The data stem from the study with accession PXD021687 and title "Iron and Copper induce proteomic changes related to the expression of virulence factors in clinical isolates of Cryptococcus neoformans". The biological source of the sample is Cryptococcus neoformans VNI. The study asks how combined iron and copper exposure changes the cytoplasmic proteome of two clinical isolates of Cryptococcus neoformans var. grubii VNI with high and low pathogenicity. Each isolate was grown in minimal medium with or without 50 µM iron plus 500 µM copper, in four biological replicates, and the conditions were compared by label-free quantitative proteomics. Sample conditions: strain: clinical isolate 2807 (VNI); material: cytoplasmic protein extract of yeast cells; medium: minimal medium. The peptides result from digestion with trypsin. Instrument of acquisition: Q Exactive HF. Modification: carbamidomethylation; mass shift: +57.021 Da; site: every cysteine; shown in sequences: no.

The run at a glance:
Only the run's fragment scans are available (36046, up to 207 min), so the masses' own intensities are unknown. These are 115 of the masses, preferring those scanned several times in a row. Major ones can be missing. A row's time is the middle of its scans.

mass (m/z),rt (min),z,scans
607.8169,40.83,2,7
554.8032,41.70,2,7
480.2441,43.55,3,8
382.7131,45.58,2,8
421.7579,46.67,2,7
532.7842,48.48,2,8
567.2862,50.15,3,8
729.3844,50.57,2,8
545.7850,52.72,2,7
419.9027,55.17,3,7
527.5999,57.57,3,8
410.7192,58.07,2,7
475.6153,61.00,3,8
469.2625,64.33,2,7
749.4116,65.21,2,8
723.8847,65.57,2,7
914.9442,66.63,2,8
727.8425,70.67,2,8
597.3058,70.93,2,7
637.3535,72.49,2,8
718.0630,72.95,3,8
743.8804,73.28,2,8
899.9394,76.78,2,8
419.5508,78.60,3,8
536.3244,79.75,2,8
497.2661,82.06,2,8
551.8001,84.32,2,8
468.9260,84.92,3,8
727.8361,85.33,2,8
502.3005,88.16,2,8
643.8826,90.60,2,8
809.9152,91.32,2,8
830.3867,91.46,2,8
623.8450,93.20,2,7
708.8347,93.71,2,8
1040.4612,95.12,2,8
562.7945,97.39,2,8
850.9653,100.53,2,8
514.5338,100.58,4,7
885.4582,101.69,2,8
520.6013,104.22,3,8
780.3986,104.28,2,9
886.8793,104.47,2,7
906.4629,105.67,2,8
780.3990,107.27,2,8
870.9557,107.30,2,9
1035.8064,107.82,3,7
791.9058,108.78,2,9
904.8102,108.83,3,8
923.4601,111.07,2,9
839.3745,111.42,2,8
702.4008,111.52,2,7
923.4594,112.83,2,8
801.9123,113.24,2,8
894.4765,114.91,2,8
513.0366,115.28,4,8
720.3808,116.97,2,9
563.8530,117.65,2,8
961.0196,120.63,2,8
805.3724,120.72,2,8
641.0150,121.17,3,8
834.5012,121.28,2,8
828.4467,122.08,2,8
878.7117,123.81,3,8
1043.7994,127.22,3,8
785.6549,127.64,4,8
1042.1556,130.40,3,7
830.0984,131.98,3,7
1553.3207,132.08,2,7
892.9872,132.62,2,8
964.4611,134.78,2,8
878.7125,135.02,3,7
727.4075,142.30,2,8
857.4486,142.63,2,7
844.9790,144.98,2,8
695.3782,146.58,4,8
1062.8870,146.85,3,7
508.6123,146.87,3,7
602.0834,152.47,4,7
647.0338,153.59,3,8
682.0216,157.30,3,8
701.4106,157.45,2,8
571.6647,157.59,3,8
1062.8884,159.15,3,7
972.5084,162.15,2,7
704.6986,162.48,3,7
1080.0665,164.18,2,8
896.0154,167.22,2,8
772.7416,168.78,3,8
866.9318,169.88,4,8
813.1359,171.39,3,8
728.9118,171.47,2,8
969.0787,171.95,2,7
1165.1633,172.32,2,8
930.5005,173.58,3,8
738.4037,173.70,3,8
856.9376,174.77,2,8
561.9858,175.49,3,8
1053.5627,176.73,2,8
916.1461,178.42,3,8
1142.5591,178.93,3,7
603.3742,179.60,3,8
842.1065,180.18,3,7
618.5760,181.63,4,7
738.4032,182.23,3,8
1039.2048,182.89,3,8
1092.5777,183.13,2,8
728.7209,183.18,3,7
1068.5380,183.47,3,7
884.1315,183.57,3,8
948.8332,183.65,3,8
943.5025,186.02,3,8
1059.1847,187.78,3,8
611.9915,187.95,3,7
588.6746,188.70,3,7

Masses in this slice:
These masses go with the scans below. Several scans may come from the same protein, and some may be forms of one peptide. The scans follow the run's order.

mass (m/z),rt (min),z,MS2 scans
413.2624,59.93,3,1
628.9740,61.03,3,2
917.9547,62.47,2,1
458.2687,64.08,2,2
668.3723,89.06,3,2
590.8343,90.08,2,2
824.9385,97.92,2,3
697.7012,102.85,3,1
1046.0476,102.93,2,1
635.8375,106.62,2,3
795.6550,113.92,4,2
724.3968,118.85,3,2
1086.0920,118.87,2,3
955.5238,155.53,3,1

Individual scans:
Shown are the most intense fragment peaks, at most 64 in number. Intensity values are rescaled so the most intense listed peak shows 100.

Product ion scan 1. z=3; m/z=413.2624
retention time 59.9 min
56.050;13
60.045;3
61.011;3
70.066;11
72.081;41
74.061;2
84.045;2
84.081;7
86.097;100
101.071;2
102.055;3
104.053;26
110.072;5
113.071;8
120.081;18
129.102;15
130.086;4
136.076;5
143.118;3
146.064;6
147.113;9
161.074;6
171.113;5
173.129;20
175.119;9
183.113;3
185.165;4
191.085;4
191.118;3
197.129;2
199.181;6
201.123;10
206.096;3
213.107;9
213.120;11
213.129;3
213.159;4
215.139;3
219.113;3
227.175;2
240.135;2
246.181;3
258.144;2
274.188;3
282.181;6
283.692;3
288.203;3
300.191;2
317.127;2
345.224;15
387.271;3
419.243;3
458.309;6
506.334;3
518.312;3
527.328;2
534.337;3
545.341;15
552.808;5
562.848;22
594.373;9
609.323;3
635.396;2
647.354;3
Peptide: LGGRPIVSLAVR, probability 99%
Peak labels: 60.045 -> Imm-S | 70.066 -> Imm-P | 72.081 -> Imm-V | 86.097 -> Imm-L/I | 143.118 -> a2 | 171.113 -> b2 | 173.129 -> int(SL-CO) | 175.119 -> y1 | 183.113 -> int(SL-H2O) | 185.165 -> int(IV-CO) | 201.123 -> int(SL) | 213.159 -> int(IV) | 274.188 -> y2 | 282.181 -> int(IVS-H2O) | 300.191 -> int(IVS) | 345.224 -> y3 | 458.309 -> y4 | 527.328 -> y5-H2O | 534.337 -> y10(2+) | 545.341 -> y5 | 562.848 -> y11(2+) | 594.373 -> b6

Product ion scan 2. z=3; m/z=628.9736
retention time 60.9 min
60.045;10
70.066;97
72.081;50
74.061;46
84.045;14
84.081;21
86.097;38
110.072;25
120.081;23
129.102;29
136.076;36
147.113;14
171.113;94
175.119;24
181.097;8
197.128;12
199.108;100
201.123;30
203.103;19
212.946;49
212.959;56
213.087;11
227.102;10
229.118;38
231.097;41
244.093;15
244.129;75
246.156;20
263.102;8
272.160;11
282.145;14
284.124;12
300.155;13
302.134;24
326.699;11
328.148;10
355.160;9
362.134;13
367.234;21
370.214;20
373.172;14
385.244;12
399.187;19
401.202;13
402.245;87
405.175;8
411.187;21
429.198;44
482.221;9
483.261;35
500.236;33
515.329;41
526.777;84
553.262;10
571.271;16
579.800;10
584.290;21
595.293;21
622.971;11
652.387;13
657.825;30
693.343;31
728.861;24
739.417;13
Peptide: TPTEAAFDSPESHIGVAR, probability 99%
Peak labels: 60.045 -> Imm-S | 70.066 -> Imm-P | 72.081 -> Imm-V | 74.061 -> a1 | 84.045 -> Imm-E-H2O | 86.097 -> Imm-L/I | 110.072 -> Imm-H | 120.081 -> Imm-F | 171.113 -> a2 | 175.119 -> y1 | 181.097 -> b2-H2O | 199.108 -> b2 | 203.103 -> int(TE-CO) | 213.087 -> int(TE-H2O) | 227.102 -> int(PE) | 231.097 -> int(TE) | 246.156 -> y2 | 263.102 -> int(FD) | 272.160 -> a3 | 282.145 -> b3-H2O | 284.124 -> int(TEA-H2O) | 300.155 -> b3 | 302.134 -> int(TEA) | 326.699 -> y6(2+) | 328.148 -> int(PTE) | 370.214 -> y7(2+) | 373.172 -> int(TEAA) | 399.187 -> int(PTEA) | 401.202 -> a4 | 402.245 -> y4 | 405.175 -> int(AAFD) | 411.187 -> b4-H2O | 429.198 -> b4 | 482.221 -> b5-H2O | 483.261 -> y9(2+) | 500.236 -> b5 | 515.329 -> y5 | 526.777 -> y10(2+) | 553.262 -> b6-H2O | 571.271 -> b6 | 584.290 -> y11(2+) | 595.293 -> y17(3+) | 622.971 -> p-H2O(3+) | 652.387 -> y6 | 657.825 -> y12(2+) | 693.343 -> y13(2+) | 728.861 -> y14(2+) | 739.417 -> y7

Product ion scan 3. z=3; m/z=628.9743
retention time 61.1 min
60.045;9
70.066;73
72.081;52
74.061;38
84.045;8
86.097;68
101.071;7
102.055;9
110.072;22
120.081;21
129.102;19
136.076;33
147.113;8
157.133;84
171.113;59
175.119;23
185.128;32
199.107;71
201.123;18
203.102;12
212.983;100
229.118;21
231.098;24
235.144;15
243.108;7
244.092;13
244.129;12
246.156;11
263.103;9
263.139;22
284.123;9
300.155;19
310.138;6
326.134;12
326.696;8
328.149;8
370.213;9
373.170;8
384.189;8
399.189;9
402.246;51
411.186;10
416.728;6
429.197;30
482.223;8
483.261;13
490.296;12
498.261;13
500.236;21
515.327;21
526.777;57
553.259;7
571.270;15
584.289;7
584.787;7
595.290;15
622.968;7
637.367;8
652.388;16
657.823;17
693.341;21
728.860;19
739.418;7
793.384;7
The same precursor as scan 2 and at about the same time. Shared peaks include scan 2's y7(2+), y9(2+), y10(2+), y11(2+), y12(2+), y13(2+), y14(2+) and y17(3+).
Peptide: TPTEAAFDSPESHIGVAR, probability 99%
Peak labels: 60.045 -> Imm-S | 70.066 -> Imm-P | 72.081 -> Imm-V | 74.061 -> a1 | 84.045 -> Imm-E-H2O | 86.097 -> Imm-L/I | 102.055 -> Imm-E | 110.072 -> Imm-H | 120.081 -> Imm-F | 171.113 -> a2 | 175.119 -> y1 | 199.107 -> b2 | 203.102 -> int(TE-CO) | 231.098 -> int(TE) | 246.156 -> y2 | 263.103 -> int(FD) | 300.155 -> b3 | 310.138 -> int(PTE-H2O) | 326.696 -> y6(2+) | 328.149 -> int(PTE) | 370.213 -> y7(2+) | 373.170 -> int(TEAA) | 399.189 -> int(PTEA) | 402.246 -> y4 | 411.186 -> b4-H2O | 429.197 -> b4 | 482.223 -> b5-H2O | 483.261 -> y9(2+) | 500.236 -> b5 | 515.327 -> y5 | 526.777 -> y10(2+) | 553.259 -> b6-H2O | 571.270 -> b6 | 584.289 -> y11(2+) | 584.787 -> y11(2+) iso1 | 595.290 -> y17(3+) | 622.968 -> p-H2O(3+) | 652.388 -> y6 | 657.823 -> y12(2+) | 693.341 -> y13(2+) | 728.860 -> y14(2+) | 739.418 -> y7 | 793.384 -> y15(2+)

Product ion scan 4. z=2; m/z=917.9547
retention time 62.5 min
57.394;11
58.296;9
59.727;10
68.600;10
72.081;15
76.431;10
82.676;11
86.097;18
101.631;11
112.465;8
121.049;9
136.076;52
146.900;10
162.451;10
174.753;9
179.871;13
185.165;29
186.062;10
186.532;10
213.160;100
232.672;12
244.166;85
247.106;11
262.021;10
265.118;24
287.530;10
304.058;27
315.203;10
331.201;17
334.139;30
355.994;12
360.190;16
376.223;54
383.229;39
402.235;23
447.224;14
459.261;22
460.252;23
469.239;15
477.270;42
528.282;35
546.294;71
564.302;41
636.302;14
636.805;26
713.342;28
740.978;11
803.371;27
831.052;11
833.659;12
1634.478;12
Peptide: VLYTSPIGSNPSGCSAPK, probability 90%
Peak labels: 72.081 -> Imm-V | 86.097 -> Imm-L/I | 136.076 -> Imm-Y | 185.165 -> a2 | 213.160 -> b2 | 244.166 -> y2 | 247.106 -> int(YT-H2O) | 265.118 -> int(YT) | 315.203 -> y3 | 376.223 -> b3 | 402.235 -> y4 | 459.261 -> b4-H2O | 469.239 -> int(PIGSN) | 477.270 -> b4 | 546.294 -> b5-H2O | 564.302 -> b5 | 636.302 -> y13(2+) | 803.371 -> y8

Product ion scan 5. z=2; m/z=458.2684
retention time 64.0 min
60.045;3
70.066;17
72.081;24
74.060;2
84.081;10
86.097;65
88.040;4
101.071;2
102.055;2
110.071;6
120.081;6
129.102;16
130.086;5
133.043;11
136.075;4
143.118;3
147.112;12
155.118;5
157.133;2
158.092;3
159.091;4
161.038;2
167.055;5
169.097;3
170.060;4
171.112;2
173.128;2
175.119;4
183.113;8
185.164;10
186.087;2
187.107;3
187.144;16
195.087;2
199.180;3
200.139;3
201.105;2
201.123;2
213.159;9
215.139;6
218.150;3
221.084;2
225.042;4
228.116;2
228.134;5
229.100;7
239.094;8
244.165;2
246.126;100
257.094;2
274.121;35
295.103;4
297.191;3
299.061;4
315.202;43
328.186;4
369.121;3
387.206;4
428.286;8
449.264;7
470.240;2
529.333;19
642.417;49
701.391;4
Peptide: CIITLPAK, probability 99%
Peak labels: 70.066 -> Imm-P | 74.060 -> Imm-T | 84.081 -> Imm-K-NH3 | 86.097 -> Imm-L/I | 129.102 -> y1-H2O | 130.086 -> y1-NH3 | 133.043 -> a1 | 147.112 -> y1 | 169.097 -> int(PA) | 187.144 -> int(IT-CO) | 200.139 -> y2-H2O | 201.123 -> y2-NH3 | 215.139 -> int(IT) | 218.150 -> y2 | 246.126 -> a2 | 274.121 -> b2 | 297.191 -> y3-H2O | 315.202 -> y3 | 387.206 -> b3 | 428.286 -> y4 | 449.264 -> p-H2O(2+) | 470.240 -> b4-H2O | 529.333 -> y5 | 642.417 -> y6

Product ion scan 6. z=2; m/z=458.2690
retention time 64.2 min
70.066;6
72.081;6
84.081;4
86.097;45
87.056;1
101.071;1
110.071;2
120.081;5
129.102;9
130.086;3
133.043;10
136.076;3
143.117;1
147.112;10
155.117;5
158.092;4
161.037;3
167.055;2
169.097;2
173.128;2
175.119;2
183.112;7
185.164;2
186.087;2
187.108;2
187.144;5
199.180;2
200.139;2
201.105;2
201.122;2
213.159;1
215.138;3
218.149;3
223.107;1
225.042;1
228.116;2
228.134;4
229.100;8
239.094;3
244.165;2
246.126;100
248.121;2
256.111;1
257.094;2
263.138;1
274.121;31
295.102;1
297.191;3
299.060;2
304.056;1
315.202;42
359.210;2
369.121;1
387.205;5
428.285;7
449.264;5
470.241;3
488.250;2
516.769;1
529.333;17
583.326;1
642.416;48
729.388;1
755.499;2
Same precursor as scan 5 and at about the same time. Shared peaks include scan 5's b2, b3, y1, y2, y3, y4, y5 and y6.
Peptide: CIITLPAK, probability 99%
Peak labels: 70.066 -> Imm-P | 84.081 -> Imm-K-NH3 | 86.097 -> Imm-L/I | 129.102 -> y1-H2O | 130.086 -> y1-NH3 | 133.043 -> a1 | 147.112 -> y1 | 169.097 -> int(PA) | 187.144 -> int(IT-CO) | 200.139 -> y2-H2O | 201.122 -> y2-NH3 | 215.138 -> int(IT) | 218.149 -> y2 | 246.126 -> a2 | 256.111 -> b2-H2O | 274.121 -> b2 | 297.191 -> y3-H2O | 315.202 -> y3 | 359.210 -> a3 | 387.205 -> b3 | 428.285 -> y4 | 449.264 -> p-H2O(2+) | 470.241 -> b4-H2O | 488.250 -> b4 | 529.333 -> y5 | 583.326 -> b5-H2O | 642.416 -> y6 | 755.499 -> y7

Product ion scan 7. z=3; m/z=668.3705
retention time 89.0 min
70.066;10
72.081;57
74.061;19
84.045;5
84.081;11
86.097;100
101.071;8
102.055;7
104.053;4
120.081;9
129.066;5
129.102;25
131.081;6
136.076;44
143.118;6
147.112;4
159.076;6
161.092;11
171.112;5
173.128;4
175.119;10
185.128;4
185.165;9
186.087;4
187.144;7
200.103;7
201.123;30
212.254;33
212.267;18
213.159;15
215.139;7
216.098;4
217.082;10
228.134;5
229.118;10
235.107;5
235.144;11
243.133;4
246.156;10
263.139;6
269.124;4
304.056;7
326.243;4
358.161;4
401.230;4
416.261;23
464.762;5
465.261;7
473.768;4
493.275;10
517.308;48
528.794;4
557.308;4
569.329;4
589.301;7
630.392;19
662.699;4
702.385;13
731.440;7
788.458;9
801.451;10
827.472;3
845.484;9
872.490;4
Peptide: KDMTLLVAGAGTGGTITGLAR, probability 99%
Peak labels: 72.081 -> Imm-V | 74.061 -> Imm-T | 84.081 -> Imm-K-NH3 | 86.097 -> Imm-L/I | 101.071 -> int(AG-CO) | 104.053 -> Imm-M | 129.066 -> int(AG) | 131.081 -> int(GT-CO) | 143.118 -> int(VA-CO) | 159.076 -> int(GT) | 171.112 -> int(VA) | 175.119 -> y1 | 185.128 -> int(LA) | 185.165 -> int(LV-CO) | 186.087 -> int(GAG) | 187.144 -> int(TL-CO) | 200.103 -> int(AGA) | 213.159 -> int(LV) | 215.139 -> int(TL) | 216.098 -> int(GTG) | 228.134 -> int(VAG) | 246.156 -> y2 | 326.243 -> int(LLV) | 401.230 -> b7(2+) | 416.261 -> y4 | 464.762 -> y10-H2O(2+) | 465.261 -> b9(2+) | 473.768 -> y10(2+) | 493.275 -> y11-H2O(2+) | 517.308 -> y5 | 528.794 -> y12-H2O(2+) | 557.308 -> y13-H2O(2+) | 589.301 -> b5 | 630.392 -> y6 | 662.699 -> p-NH3(3+) | 702.385 -> b6 | 731.440 -> y7 | 788.458 -> y8 | 801.451 -> b7 | 827.472 -> y9-H2O | 845.484 -> y9 | 872.490 -> b8

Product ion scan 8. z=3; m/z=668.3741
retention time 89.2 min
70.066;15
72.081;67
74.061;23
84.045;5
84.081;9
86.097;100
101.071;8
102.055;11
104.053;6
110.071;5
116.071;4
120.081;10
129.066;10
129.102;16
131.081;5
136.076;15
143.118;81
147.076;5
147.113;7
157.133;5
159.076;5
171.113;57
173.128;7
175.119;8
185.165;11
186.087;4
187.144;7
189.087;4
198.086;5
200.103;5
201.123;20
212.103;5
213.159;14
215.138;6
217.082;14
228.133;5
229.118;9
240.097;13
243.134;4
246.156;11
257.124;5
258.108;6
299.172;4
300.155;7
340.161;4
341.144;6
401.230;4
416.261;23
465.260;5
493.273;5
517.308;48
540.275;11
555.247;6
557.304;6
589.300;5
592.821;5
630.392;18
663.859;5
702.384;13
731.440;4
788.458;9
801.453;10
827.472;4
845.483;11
Same precursor as scan 7 and at about the same time. The peaks in common include that scan's y1, y2, y4, y5, y6, y7, y8 and y9.
Peptide: KDMTLLVAGAGTGGTITGLAR, probability 90%
Peak labels: 72.081 -> Imm-V | 74.061 -> Imm-T | 84.081 -> Imm-K-NH3 | 86.097 -> Imm-L/I | 101.071 -> int(AG-CO) | 104.053 -> Imm-M | 129.066 -> int(AG) | 131.081 -> int(GT-CO) | 143.118 -> int(VA-CO) | 159.076 -> int(GT) | 171.113 -> int(VA) | 175.119 -> y1 | 185.165 -> int(LV-CO) | 186.087 -> int(GAG) | 187.144 -> int(TL-CO) | 200.103 -> int(AGA) | 213.159 -> int(LV) | 215.138 -> int(TL) | 228.133 -> int(VAG) | 246.156 -> y2 | 257.124 -> int(AGAG) | 299.172 -> int(VAGA) | 401.230 -> b7(2+) | 416.261 -> y4 | 465.260 -> b9(2+) | 493.273 -> y11-H2O(2+) | 517.308 -> y5 | 557.304 -> y13-H2O(2+) | 589.300 -> b5 | 592.821 -> y14-H2O(2+) | 630.392 -> y6 | 702.384 -> b6 | 731.440 -> y7 | 788.458 -> y8 | 801.453 -> b7 | 827.472 -> y9-H2O | 845.483 -> y9

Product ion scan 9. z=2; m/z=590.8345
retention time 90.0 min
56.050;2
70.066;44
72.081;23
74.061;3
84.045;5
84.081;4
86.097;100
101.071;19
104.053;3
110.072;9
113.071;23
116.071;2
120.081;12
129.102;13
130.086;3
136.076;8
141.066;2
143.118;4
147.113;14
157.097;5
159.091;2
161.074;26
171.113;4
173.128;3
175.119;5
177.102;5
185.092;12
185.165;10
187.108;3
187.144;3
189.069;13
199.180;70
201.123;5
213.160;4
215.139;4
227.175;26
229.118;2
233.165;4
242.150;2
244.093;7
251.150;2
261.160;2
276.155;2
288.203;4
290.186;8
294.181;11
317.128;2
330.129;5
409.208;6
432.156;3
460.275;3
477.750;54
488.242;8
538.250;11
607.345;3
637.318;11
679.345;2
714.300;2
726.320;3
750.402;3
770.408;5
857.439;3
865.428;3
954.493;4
Peptide: LIPSYFALEK, probability 99%
Peak labels: 70.066 -> Imm-P | 84.045 -> Imm-E-H2O | 84.081 -> Imm-K-NH3 | 86.097 -> Imm-L/I | 120.081 -> Imm-F | 129.102 -> y1-H2O | 130.086 -> y1-NH3 | 136.076 -> Imm-Y | 147.113 -> y1 | 157.097 -> int(PS-CO) | 185.092 -> int(PS) | 199.180 -> a2 | 227.175 -> b2 | 276.155 -> y2 | 460.275 -> y4 | 477.750 -> y8(2+) | 607.345 -> y5 | 679.345 -> int(PSYFAL) | 770.408 -> y6 | 857.439 -> y7 | 954.493 -> y8

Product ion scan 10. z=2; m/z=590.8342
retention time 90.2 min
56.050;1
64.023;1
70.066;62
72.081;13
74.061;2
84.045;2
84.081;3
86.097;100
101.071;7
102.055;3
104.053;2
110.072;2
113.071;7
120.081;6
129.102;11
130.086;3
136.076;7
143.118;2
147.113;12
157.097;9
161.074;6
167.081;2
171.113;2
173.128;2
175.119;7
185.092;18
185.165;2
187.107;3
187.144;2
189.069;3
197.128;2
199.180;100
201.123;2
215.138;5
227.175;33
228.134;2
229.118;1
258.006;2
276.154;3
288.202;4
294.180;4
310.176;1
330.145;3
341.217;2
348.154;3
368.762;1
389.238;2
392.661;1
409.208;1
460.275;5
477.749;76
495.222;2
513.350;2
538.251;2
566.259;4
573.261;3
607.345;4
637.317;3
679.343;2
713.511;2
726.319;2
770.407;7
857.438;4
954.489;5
Same precursor as scan 9 and at about the same time. Shared peaks include scan 9's y1, y2, y4, y5, y6, y7, y8 and y8(2+).
Peptide: LIPSYFALEK, probability 99%
Peak labels: 70.066 -> Imm-P | 84.045 -> Imm-E-H2O | 84.081 -> Imm-K-NH3 | 86.097 -> Imm-L/I | 102.055 -> Imm-E | 120.081 -> Imm-F | 129.102 -> y1-H2O | 130.086 -> y1-NH3 | 136.076 -> Imm-Y | 147.113 -> y1 | 157.097 -> int(PS-CO) | 167.081 -> int(PS-H2O) | 185.092 -> int(PS) | 199.180 -> a2 | 227.175 -> b2 | 276.154 -> y2 | 330.145 -> int(PSY-H2O) | 348.154 -> int(PSY) | 389.238 -> y3 | 460.275 -> y4 | 477.749 -> y8(2+) | 495.222 -> int(PSYF) | 566.259 -> int(PSYFA) | 607.345 -> y5 | 679.343 -> int(PSYFAL) | 770.407 -> y6 | 857.438 -> y7 | 954.489 -> y8

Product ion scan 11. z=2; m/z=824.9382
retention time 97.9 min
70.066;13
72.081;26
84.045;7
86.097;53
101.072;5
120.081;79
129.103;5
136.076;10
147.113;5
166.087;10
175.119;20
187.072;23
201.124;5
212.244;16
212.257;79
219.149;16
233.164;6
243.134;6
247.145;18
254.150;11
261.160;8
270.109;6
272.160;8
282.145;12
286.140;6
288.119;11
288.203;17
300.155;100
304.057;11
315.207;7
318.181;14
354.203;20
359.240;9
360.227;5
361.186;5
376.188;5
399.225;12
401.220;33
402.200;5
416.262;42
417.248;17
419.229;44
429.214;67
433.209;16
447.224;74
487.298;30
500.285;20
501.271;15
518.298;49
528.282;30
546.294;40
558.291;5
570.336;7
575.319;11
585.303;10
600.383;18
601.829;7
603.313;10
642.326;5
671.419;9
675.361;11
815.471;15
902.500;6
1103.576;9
Peptide: EGLFVGGSSGSALAGALR, probability 99%
Peak labels: 72.081 -> Imm-V | 84.045 -> Imm-E-H2O | 86.097 -> Imm-L/I | 120.081 -> Imm-F | 175.119 -> y1 | 187.072 -> b2 | 219.149 -> int(FV-CO) | 233.164 -> int(LF-CO) | 247.145 -> int(FV) | 261.160 -> int(LF) | 272.160 -> a3 | 282.145 -> b3-H2O | 288.203 -> y2 | 300.155 -> b3 | 318.181 -> int(GLF) | 359.240 -> y3 | 360.227 -> int(LFV) | 361.186 -> int(FVGG) | 416.262 -> y4 | 417.248 -> int(GLFV) | 419.229 -> a4 | 429.214 -> b4-H2O | 447.224 -> b4 | 487.298 -> y5 | 518.298 -> a5 | 528.282 -> b5-H2O | 546.294 -> b5 | 575.319 -> a6 | 585.303 -> b6-H2O | 600.383 -> y6 | 601.829 -> y14(2+) | 603.313 -> b6 | 642.326 -> b7-H2O | 671.419 -> y7 | 675.361 -> y15(2+) | 815.471 -> y9 | 902.500 -> y10 | 1103.576 -> y13

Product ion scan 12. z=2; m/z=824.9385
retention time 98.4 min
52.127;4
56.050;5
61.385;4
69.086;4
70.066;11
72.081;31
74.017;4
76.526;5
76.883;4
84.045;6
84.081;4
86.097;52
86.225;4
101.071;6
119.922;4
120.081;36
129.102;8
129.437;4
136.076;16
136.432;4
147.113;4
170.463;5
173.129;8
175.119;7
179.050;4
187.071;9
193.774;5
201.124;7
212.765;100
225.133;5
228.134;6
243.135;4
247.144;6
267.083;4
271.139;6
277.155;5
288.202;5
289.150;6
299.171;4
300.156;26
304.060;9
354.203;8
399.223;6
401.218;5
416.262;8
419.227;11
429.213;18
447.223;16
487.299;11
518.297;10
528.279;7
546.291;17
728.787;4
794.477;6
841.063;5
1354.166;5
Same precursor as scan 11. The peaks in common include scan 11's b2, b3, b4, b5, y1, y2, y4 and y5.
Peptide: EGLFVGGSSGSALAGALR, probability 90%
Peak labels: 72.081 -> Imm-V | 84.045 -> Imm-E-H2O | 86.097 -> Imm-L/I | 120.081 -> Imm-F | 175.119 -> y1 | 187.071 -> b2 | 247.144 -> int(FV) | 288.202 -> y2 | 300.156 -> b3 | 416.262 -> y4 | 419.227 -> a4 | 429.213 -> b4-H2O | 447.223 -> b4 | 487.299 -> y5 | 518.297 -> a5 | 528.279 -> b5-H2O | 546.291 -> b5

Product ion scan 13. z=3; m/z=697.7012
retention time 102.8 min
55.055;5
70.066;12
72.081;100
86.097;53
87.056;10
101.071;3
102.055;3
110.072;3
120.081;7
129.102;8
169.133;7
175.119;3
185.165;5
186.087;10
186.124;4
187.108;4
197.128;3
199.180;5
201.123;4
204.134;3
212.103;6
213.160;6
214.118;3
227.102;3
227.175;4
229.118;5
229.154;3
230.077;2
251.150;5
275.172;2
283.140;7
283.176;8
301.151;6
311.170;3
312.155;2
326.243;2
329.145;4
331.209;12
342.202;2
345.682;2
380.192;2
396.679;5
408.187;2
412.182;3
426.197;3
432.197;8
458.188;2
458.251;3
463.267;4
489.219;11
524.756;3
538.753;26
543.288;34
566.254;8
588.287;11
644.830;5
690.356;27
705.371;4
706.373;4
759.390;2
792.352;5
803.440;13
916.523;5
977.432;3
Peptide: HIAEDPEANVVILFPDGVR, probability 99%
Peak labels: 70.066 -> Imm-P | 72.081 -> Imm-V | 86.097 -> Imm-L/I | 87.056 -> Imm-N | 102.055 -> Imm-E | 110.072 -> Imm-H | 120.081 -> Imm-F | 175.119 -> y1 | 185.165 -> int(VI-CO) | 186.087 -> int(AN) | 186.124 -> int(NV-CO) | 199.180 -> int(IL-CO) | 213.160 -> int(VI) | 214.118 -> int(NV) | 227.102 -> int(PE) | 227.175 -> int(IL) | 251.150 -> b2 | 326.243 -> int(VIL) | 331.209 -> y3 | 345.682 -> y6(2+) | 396.679 -> b7(2+) | 412.182 -> int(PEAN) | 432.197 -> b8(2+) | 489.219 -> b9(2+) | 538.753 -> b10(2+) | 543.288 -> y5 | 566.254 -> b5 | 588.287 -> b11(2+) | 644.830 -> b12(2+) | 690.356 -> y6 | 792.352 -> b7 | 803.440 -> y7 | 916.523 -> y8 | 977.432 -> b9

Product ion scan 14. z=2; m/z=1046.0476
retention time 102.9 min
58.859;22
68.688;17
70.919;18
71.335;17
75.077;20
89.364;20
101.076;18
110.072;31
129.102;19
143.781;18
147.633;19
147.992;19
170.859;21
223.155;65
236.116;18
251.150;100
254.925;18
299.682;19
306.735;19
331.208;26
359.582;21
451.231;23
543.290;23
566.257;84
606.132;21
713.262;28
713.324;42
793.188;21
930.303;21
The same neutral mass as scan 13, at another charge and at about the same time. The peaks in common include scan 13's b2, b5, y3 and y5.
Peptide: HIAEDPEANVVILFPDGVR, probability 90%
Peak labels: 110.072 -> Imm-H | 223.155 -> a2 | 251.150 -> b2 | 331.208 -> y3 | 451.231 -> b4 | 543.290 -> y5 | 566.257 -> b5

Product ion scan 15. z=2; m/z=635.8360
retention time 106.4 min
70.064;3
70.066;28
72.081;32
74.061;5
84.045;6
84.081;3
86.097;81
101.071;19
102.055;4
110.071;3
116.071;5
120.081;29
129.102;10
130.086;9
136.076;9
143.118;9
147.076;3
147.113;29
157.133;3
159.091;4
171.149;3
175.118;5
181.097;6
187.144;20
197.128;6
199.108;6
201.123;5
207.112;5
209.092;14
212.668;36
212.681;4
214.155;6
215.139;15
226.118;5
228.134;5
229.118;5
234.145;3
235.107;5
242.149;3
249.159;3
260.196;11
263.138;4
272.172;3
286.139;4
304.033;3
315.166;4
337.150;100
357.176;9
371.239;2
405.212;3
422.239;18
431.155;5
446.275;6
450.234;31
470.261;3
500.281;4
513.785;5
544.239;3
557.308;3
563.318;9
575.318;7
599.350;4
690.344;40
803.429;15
Peptide: EPQLIDEWLK, probability 99%
Peak labels: 70.066 -> Imm-P | 84.045 -> Imm-E-H2O | 84.081 -> Imm-K-NH3 | 86.097 -> Imm-L/I | 101.071 -> Imm-Q | 102.055 -> a1 | 129.102 -> y1-H2O | 130.086 -> y1-NH3 | 147.113 -> y1 | 159.091 -> Imm-W | 199.108 -> a2 | 201.123 -> int(ID-CO) | 209.092 -> b2-H2O | 214.155 -> int(QL-CO) | 226.118 -> int(PQ) | 229.118 -> int(ID) | 242.149 -> int(QL) | 260.196 -> y2 | 337.150 -> b3-H2O | 431.155 -> int(DEW) | 446.275 -> y3 | 450.234 -> b4-H2O | 470.261 -> int(QLID) | 513.785 -> y8-H2O(2+) | 544.239 -> int(IDEW) | 557.308 -> y4-H2O | 563.318 -> b5-H2O | 575.318 -> y4 | 690.344 -> y5 | 803.429 -> y6

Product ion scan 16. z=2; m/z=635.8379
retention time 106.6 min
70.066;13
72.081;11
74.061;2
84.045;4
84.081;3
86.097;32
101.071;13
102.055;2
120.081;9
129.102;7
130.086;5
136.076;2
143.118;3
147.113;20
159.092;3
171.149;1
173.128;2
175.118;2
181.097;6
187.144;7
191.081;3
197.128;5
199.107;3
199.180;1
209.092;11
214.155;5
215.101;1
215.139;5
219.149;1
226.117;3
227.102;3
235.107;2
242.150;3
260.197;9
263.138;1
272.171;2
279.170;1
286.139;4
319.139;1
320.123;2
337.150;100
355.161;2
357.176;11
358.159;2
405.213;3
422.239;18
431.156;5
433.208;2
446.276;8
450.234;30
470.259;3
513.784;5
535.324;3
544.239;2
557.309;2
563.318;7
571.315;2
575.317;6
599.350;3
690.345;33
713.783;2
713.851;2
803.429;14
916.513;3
The same precursor as scan 15 and at about the same time. The peaks in common include that scan's y1, y2, y3, y4, y5 and y6.
Peptide: EPQLIDEWLK, probability 99%
Peak labels: 70.066 -> Imm-P | 84.045 -> Imm-E-H2O | 84.081 -> Imm-K-NH3 | 86.097 -> Imm-L/I | 101.071 -> Imm-Q | 102.055 -> a1 | 129.102 -> y1-H2O | 130.086 -> y1-NH3 | 147.113 -> y1 | 159.092 -> Imm-W | 199.107 -> a2 | 209.092 -> b2-H2O | 214.155 -> int(QL-CO) | 226.117 -> int(PQ) | 227.102 -> b2 | 242.150 -> int(QL) | 260.197 -> y2 | 337.150 -> b3-H2O | 355.161 -> b3 | 358.159 -> int(IDE) | 431.156 -> int(DEW) | 446.276 -> y3 | 450.234 -> b4-H2O | 470.259 -> int(QLID) | 513.784 -> y8-H2O(2+) | 544.239 -> int(IDEW) | 557.309 -> y4-H2O | 563.318 -> b5-H2O | 571.315 -> y9(2+) | 575.317 -> y4 | 690.345 -> y5 | 803.429 -> y6 | 916.513 -> y7

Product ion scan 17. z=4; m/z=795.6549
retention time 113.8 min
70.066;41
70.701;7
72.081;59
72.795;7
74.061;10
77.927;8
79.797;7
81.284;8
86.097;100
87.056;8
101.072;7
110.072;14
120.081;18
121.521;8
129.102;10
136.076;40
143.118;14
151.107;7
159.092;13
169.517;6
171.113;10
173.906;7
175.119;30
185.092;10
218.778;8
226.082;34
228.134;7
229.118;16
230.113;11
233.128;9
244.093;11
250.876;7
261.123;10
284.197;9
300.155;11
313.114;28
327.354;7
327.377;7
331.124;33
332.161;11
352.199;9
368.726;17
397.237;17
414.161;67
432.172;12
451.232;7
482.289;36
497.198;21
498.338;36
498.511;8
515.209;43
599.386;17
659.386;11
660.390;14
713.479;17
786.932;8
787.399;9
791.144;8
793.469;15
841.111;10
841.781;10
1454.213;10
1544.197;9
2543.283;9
Peptide: (ac)-SNSTTQPQHHWQGVLSSALDAVGHTPLIR, probability 90%
Peak labels: 70.066 -> Imm-P | 72.081 -> Imm-V | 74.061 -> Imm-T | 86.097 -> Imm-L/I | 87.056 -> Imm-N | 101.072 -> Imm-Q | 110.072 -> Imm-H | 143.118 -> int(AV-CO) | 159.092 -> Imm-W | 171.113 -> int(AV) | 175.119 -> y1 | 226.082 -> b2-H2O | 228.134 -> int(AVG) | 229.118 -> int(LD) | 230.113 -> int(TQ) | 244.093 -> b2 | 300.155 -> int(ALD) | 313.114 -> b3-H2O | 331.124 -> b3 | 368.726 -> y6(2+) | 397.237 -> y7(2+) | 414.161 -> b4-H2O | 432.172 -> b4 | 482.289 -> y9(2+) | 498.338 -> y4 | 515.209 -> b5-H2O | 599.386 -> y5 | 791.144 -> p-H2O(4+) | 793.469 -> y7

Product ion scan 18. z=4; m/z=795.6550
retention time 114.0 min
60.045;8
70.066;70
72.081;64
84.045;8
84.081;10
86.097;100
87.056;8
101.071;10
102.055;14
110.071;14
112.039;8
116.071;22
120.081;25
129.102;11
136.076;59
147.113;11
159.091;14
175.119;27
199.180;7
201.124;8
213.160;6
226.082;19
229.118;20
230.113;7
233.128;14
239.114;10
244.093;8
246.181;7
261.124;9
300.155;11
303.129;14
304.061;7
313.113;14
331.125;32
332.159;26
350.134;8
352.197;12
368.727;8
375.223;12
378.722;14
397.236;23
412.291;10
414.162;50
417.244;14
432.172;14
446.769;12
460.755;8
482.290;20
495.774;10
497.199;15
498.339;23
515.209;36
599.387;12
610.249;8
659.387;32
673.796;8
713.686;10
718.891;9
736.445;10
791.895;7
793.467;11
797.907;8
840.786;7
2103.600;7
The same precursor as scan 17 and at about the same time. The peaks in common include that scan's b4, y1, y4, y5, y6(2+), y7, y7(2+) and y9(2+).
Peptide: (ac)-SNSTTQPQHHWQGVLSSALDAVGHTPLIR, probability 90%
Peak labels: 60.045 -> Imm-S | 70.066 -> Imm-P | 72.081 -> Imm-V | 84.045 -> Imm-Q-NH3 | 86.097 -> Imm-L/I | 87.056 -> Imm-N | 101.071 -> Imm-Q | 102.055 -> a1 | 110.071 -> Imm-H | 159.091 -> Imm-W | 175.119 -> y1 | 201.124 -> int(LS) | 213.160 -> int(VL) | 226.082 -> b2-H2O | 229.118 -> int(LD) | 230.113 -> int(TQ) | 239.114 -> int(HT) | 244.093 -> b2 | 300.155 -> int(ALD) | 303.129 -> a3 | 313.113 -> b3-H2O | 331.125 -> b3 | 368.727 -> y6(2+) | 397.236 -> y7(2+) | 414.162 -> b4-H2O | 432.172 -> b4 | 446.769 -> y8(2+) | 482.290 -> y9(2+) | 498.339 -> y4 | 515.209 -> b5-H2O | 599.387 -> y5 | 673.796 -> b11(2+) | 718.891 -> y14(2+) | 736.445 -> y6 | 793.467 -> y7

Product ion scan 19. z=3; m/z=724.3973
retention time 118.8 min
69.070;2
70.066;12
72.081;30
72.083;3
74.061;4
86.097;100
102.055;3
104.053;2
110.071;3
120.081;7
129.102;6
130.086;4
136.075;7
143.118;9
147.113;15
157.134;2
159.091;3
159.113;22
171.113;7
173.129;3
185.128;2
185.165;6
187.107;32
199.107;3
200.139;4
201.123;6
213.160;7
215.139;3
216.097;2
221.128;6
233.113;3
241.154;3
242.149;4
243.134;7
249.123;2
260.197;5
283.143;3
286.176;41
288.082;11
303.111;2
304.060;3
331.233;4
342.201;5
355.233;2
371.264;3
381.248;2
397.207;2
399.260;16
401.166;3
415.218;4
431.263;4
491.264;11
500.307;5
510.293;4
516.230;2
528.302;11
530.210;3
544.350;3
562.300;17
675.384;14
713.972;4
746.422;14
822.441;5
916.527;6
Peptide: SVVIEPTSGNTGIGLALACALK, probability 99%
Peak labels: 70.066 -> Imm-P | 72.081 -> Imm-V | 74.061 -> y1(2+) | 86.097 -> Imm-L/I | 102.055 -> Imm-E | 129.102 -> y1-H2O | 130.086 -> y1-NH3 | 143.118 -> int(GI-CO) | 147.113 -> y1 | 157.134 -> int(LA-CO) | 159.113 -> a2 | 171.113 -> int(GI) | 185.128 -> int(LA) | 185.165 -> int(VI-CO) | 187.107 -> b2 | 199.107 -> int(PT) | 213.160 -> int(VI) | 215.139 -> int(IE-CO) | 216.097 -> int(NT) | 242.149 -> int(GLA) | 243.134 -> int(IE) | 260.197 -> y2 | 286.176 -> b3 | 303.111 -> int(ACA) | 331.233 -> y3 | 342.201 -> int(VIE) | 355.233 -> int(IGLA) | 371.264 -> a4 | 381.248 -> b4-H2O | 399.260 -> b4 | 491.264 -> y4 | 500.307 -> a5 | 510.293 -> b5-H2O | 528.302 -> b5 | 562.300 -> y5 | 675.384 -> y6 | 746.422 -> y7 | 822.441 -> y17(2+) | 916.527 -> y9

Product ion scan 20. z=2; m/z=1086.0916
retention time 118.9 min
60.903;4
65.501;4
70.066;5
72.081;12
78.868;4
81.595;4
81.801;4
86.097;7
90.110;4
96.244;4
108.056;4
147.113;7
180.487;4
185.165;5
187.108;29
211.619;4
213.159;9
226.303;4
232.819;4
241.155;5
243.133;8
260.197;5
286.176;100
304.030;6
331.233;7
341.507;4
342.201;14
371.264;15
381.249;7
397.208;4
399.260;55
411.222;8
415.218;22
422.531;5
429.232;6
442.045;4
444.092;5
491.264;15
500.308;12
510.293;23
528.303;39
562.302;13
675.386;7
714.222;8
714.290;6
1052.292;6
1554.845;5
The same neutral mass as scan 19, at another charge and at about the same time. Recurring here: that scan's b4, b5, y1, y2, y3, y4, y5 and y6.
Peptide: SVVIEPTSGNTGIGLALACALK, probability 90%
Peak labels: 70.066 -> Imm-P | 72.081 -> Imm-V | 86.097 -> Imm-L/I | 147.113 -> y1 | 185.165 -> int(VI-CO) | 187.108 -> b2 | 213.159 -> int(VI) | 243.133 -> int(IE) | 260.197 -> y2 | 286.176 -> b3 | 331.233 -> y3 | 342.201 -> int(VIE) | 371.264 -> a4 | 381.249 -> b4-H2O | 399.260 -> b4 | 491.264 -> y4 | 500.308 -> a5 | 510.293 -> b5-H2O | 528.303 -> b5 | 562.302 -> y5 | 675.386 -> y6

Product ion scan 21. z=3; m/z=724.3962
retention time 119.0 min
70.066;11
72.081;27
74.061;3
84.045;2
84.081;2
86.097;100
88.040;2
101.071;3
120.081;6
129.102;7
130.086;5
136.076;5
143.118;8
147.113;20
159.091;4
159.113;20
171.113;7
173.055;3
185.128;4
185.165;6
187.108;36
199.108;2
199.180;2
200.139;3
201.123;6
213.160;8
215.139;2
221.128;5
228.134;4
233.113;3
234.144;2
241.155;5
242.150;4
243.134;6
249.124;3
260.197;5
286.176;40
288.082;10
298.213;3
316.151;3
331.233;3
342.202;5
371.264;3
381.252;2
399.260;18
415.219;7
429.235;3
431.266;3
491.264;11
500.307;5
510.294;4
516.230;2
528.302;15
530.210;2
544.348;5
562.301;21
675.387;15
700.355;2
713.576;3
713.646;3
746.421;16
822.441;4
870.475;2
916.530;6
The same neutral mass as scan 20, in a different charge state and at about the same time. The peaks in common include scan 20's b4, b5, y1, y2, y3, y4, y5 and y6.
Peptide: SVVIEPTSGNTGIGLALACALK, probability 99%
Peak labels: 70.066 -> Imm-P | 72.081 -> Imm-V | 74.061 -> y1(2+) | 84.045 -> Imm-E-H2O | 84.081 -> Imm-K-NH3 | 86.097 -> Imm-L/I | 129.102 -> y1-H2O | 130.086 -> y1-NH3 | 143.118 -> int(GI-CO) | 147.113 -> y1 | 159.113 -> a2 | 171.113 -> int(GI) | 185.128 -> int(LA) | 185.165 -> int(VI-CO) | 187.108 -> b2 | 199.108 -> int(PT) | 213.160 -> int(VI) | 215.139 -> int(IE-CO) | 228.134 -> int(GIG) | 242.150 -> int(GLA) | 243.134 -> int(IE) | 260.197 -> y2 | 286.176 -> b3 | 298.213 -> int(LAL) | 331.233 -> y3 | 342.202 -> int(VIE) | 371.264 -> a4 | 381.252 -> b4-H2O | 399.260 -> b4 | 491.264 -> y4 | 500.307 -> a5 | 510.294 -> b5-H2O | 528.302 -> b5 | 562.301 -> y5 | 675.387 -> y6 | 746.421 -> y7 | 822.441 -> y17(2+) | 916.530 -> y9

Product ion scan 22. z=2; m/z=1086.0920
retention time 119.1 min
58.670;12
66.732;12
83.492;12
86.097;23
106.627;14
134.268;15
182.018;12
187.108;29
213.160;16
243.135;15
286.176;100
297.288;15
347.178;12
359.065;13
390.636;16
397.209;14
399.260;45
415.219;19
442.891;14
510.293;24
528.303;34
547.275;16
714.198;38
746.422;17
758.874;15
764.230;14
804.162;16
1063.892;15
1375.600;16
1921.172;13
The same neutral mass as scan 19, at another charge and at about the same time. The peaks in common include scan 19's b2, b3, b4, b5 and y7.
Peptide: SVVIEPTSGNTGIGLALACALK, probability 60%
Peak labels: 86.097 -> Imm-L/I | 187.108 -> b2 | 213.160 -> int(VI) | 243.135 -> int(IE) | 286.176 -> b3 | 399.260 -> b4 | 510.293 -> b5-H2O | 528.303 -> b5 | 746.422 -> y7

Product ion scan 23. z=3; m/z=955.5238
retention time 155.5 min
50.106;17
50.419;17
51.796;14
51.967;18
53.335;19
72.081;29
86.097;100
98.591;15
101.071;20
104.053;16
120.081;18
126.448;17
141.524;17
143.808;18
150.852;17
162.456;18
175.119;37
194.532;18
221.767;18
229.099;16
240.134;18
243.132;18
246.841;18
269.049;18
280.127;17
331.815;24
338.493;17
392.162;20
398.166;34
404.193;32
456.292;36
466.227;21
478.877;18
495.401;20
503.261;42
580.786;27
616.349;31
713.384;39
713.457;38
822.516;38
Peptide: GFQAVLNPGDPVLLETPMYPGVLPALR, probability 60%
Peak labels: 72.081 -> Imm-V | 86.097 -> Imm-L/I | 101.071 -> Imm-Q | 104.053 -> Imm-M | 120.081 -> Imm-F | 175.119 -> y1 | 229.099 -> int(PM) | 243.132 -> int(LE) | 392.162 -> int(PMY) | 404.193 -> b4 | 456.292 -> y4 | 466.227 -> int(PGDPV) | 503.261 -> b5 | 616.349 -> b6 | 713.384 -> y13-H2O(2+) | 822.516 -> y8

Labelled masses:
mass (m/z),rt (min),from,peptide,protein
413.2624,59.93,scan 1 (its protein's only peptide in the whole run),LGGRPIVSLAVR,NET1-associated nuclear protein 1 (U3 small nucleolar RNA-associated protein 17) (J9VN70) (rests on one peptide)
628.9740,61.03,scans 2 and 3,TPTEAAFDSPESHIGVAR,cystathionine beta-synthase (J9VM44)
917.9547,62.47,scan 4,VLYTSPIGSNPSGCSAPK,Tryptophan aminotransferase (J9VU48)
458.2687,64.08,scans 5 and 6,CIITLPAK,cystathionine beta-synthase (J9VM44)
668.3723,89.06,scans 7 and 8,KDMTLLVAGAGTGGTITGLAR,cystathionine beta-synthase (J9VM44)
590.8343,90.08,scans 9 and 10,LIPSYFALEK,Tryptophan aminotransferase (J9VU48)
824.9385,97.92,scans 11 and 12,EGLFVGGSSGSALAGALR,cystathionine beta-synthase (J9VM44)
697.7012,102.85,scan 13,HIAEDPEANVVILFPDGVR,cystathionine beta-synthase (J9VM44)
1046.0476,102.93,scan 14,HIAEDPEANVVILFPDGVR,cystathionine beta-synthase (J9VM44)
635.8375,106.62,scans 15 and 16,EPQLIDEWLK,cystathionine beta-synthase (J9VM44)
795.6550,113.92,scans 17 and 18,(ac)-SNSTTQPQHHWQGVLSSALDAVGHTPLIR,cystathionine beta-synthase (J9VM44)
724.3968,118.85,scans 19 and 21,SVVIEPTSGNTGIGLALACALK,cystathionine beta-synthase (J9VM44)
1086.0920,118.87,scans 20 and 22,SVVIEPTSGNTGIGLALACALK,cystathionine beta-synthase (J9VM44)
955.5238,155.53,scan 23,GFQAVLNPGDPVLLETPMYPGVLPALR (uncertain),"Tryptophan aminotransferase (J9VU48), if the peptide is right"

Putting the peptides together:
- Scans 2, 3, 5, 6, 7, 8, 11, 12, 13, 14, 15, 16, 17, 18, 19, 20 and 21: 8 peptides of cystathionine beta-synthase (CNAG_00637, J9VM44). These scans cover residues 2-30, 80-101, 105-112, 131-148, 192-212, 281-290, 307-324 and 333-351 of its 398 residues. Scan 22 may belong here too.
- Scans 4, 9 and 10: 2 peptides of Tryptophan aminotransferase (CNAG_05820, J9VU48). These scans cover residues 215-232 and 262-271 of its 458 residues. Scan 23 may belong here too.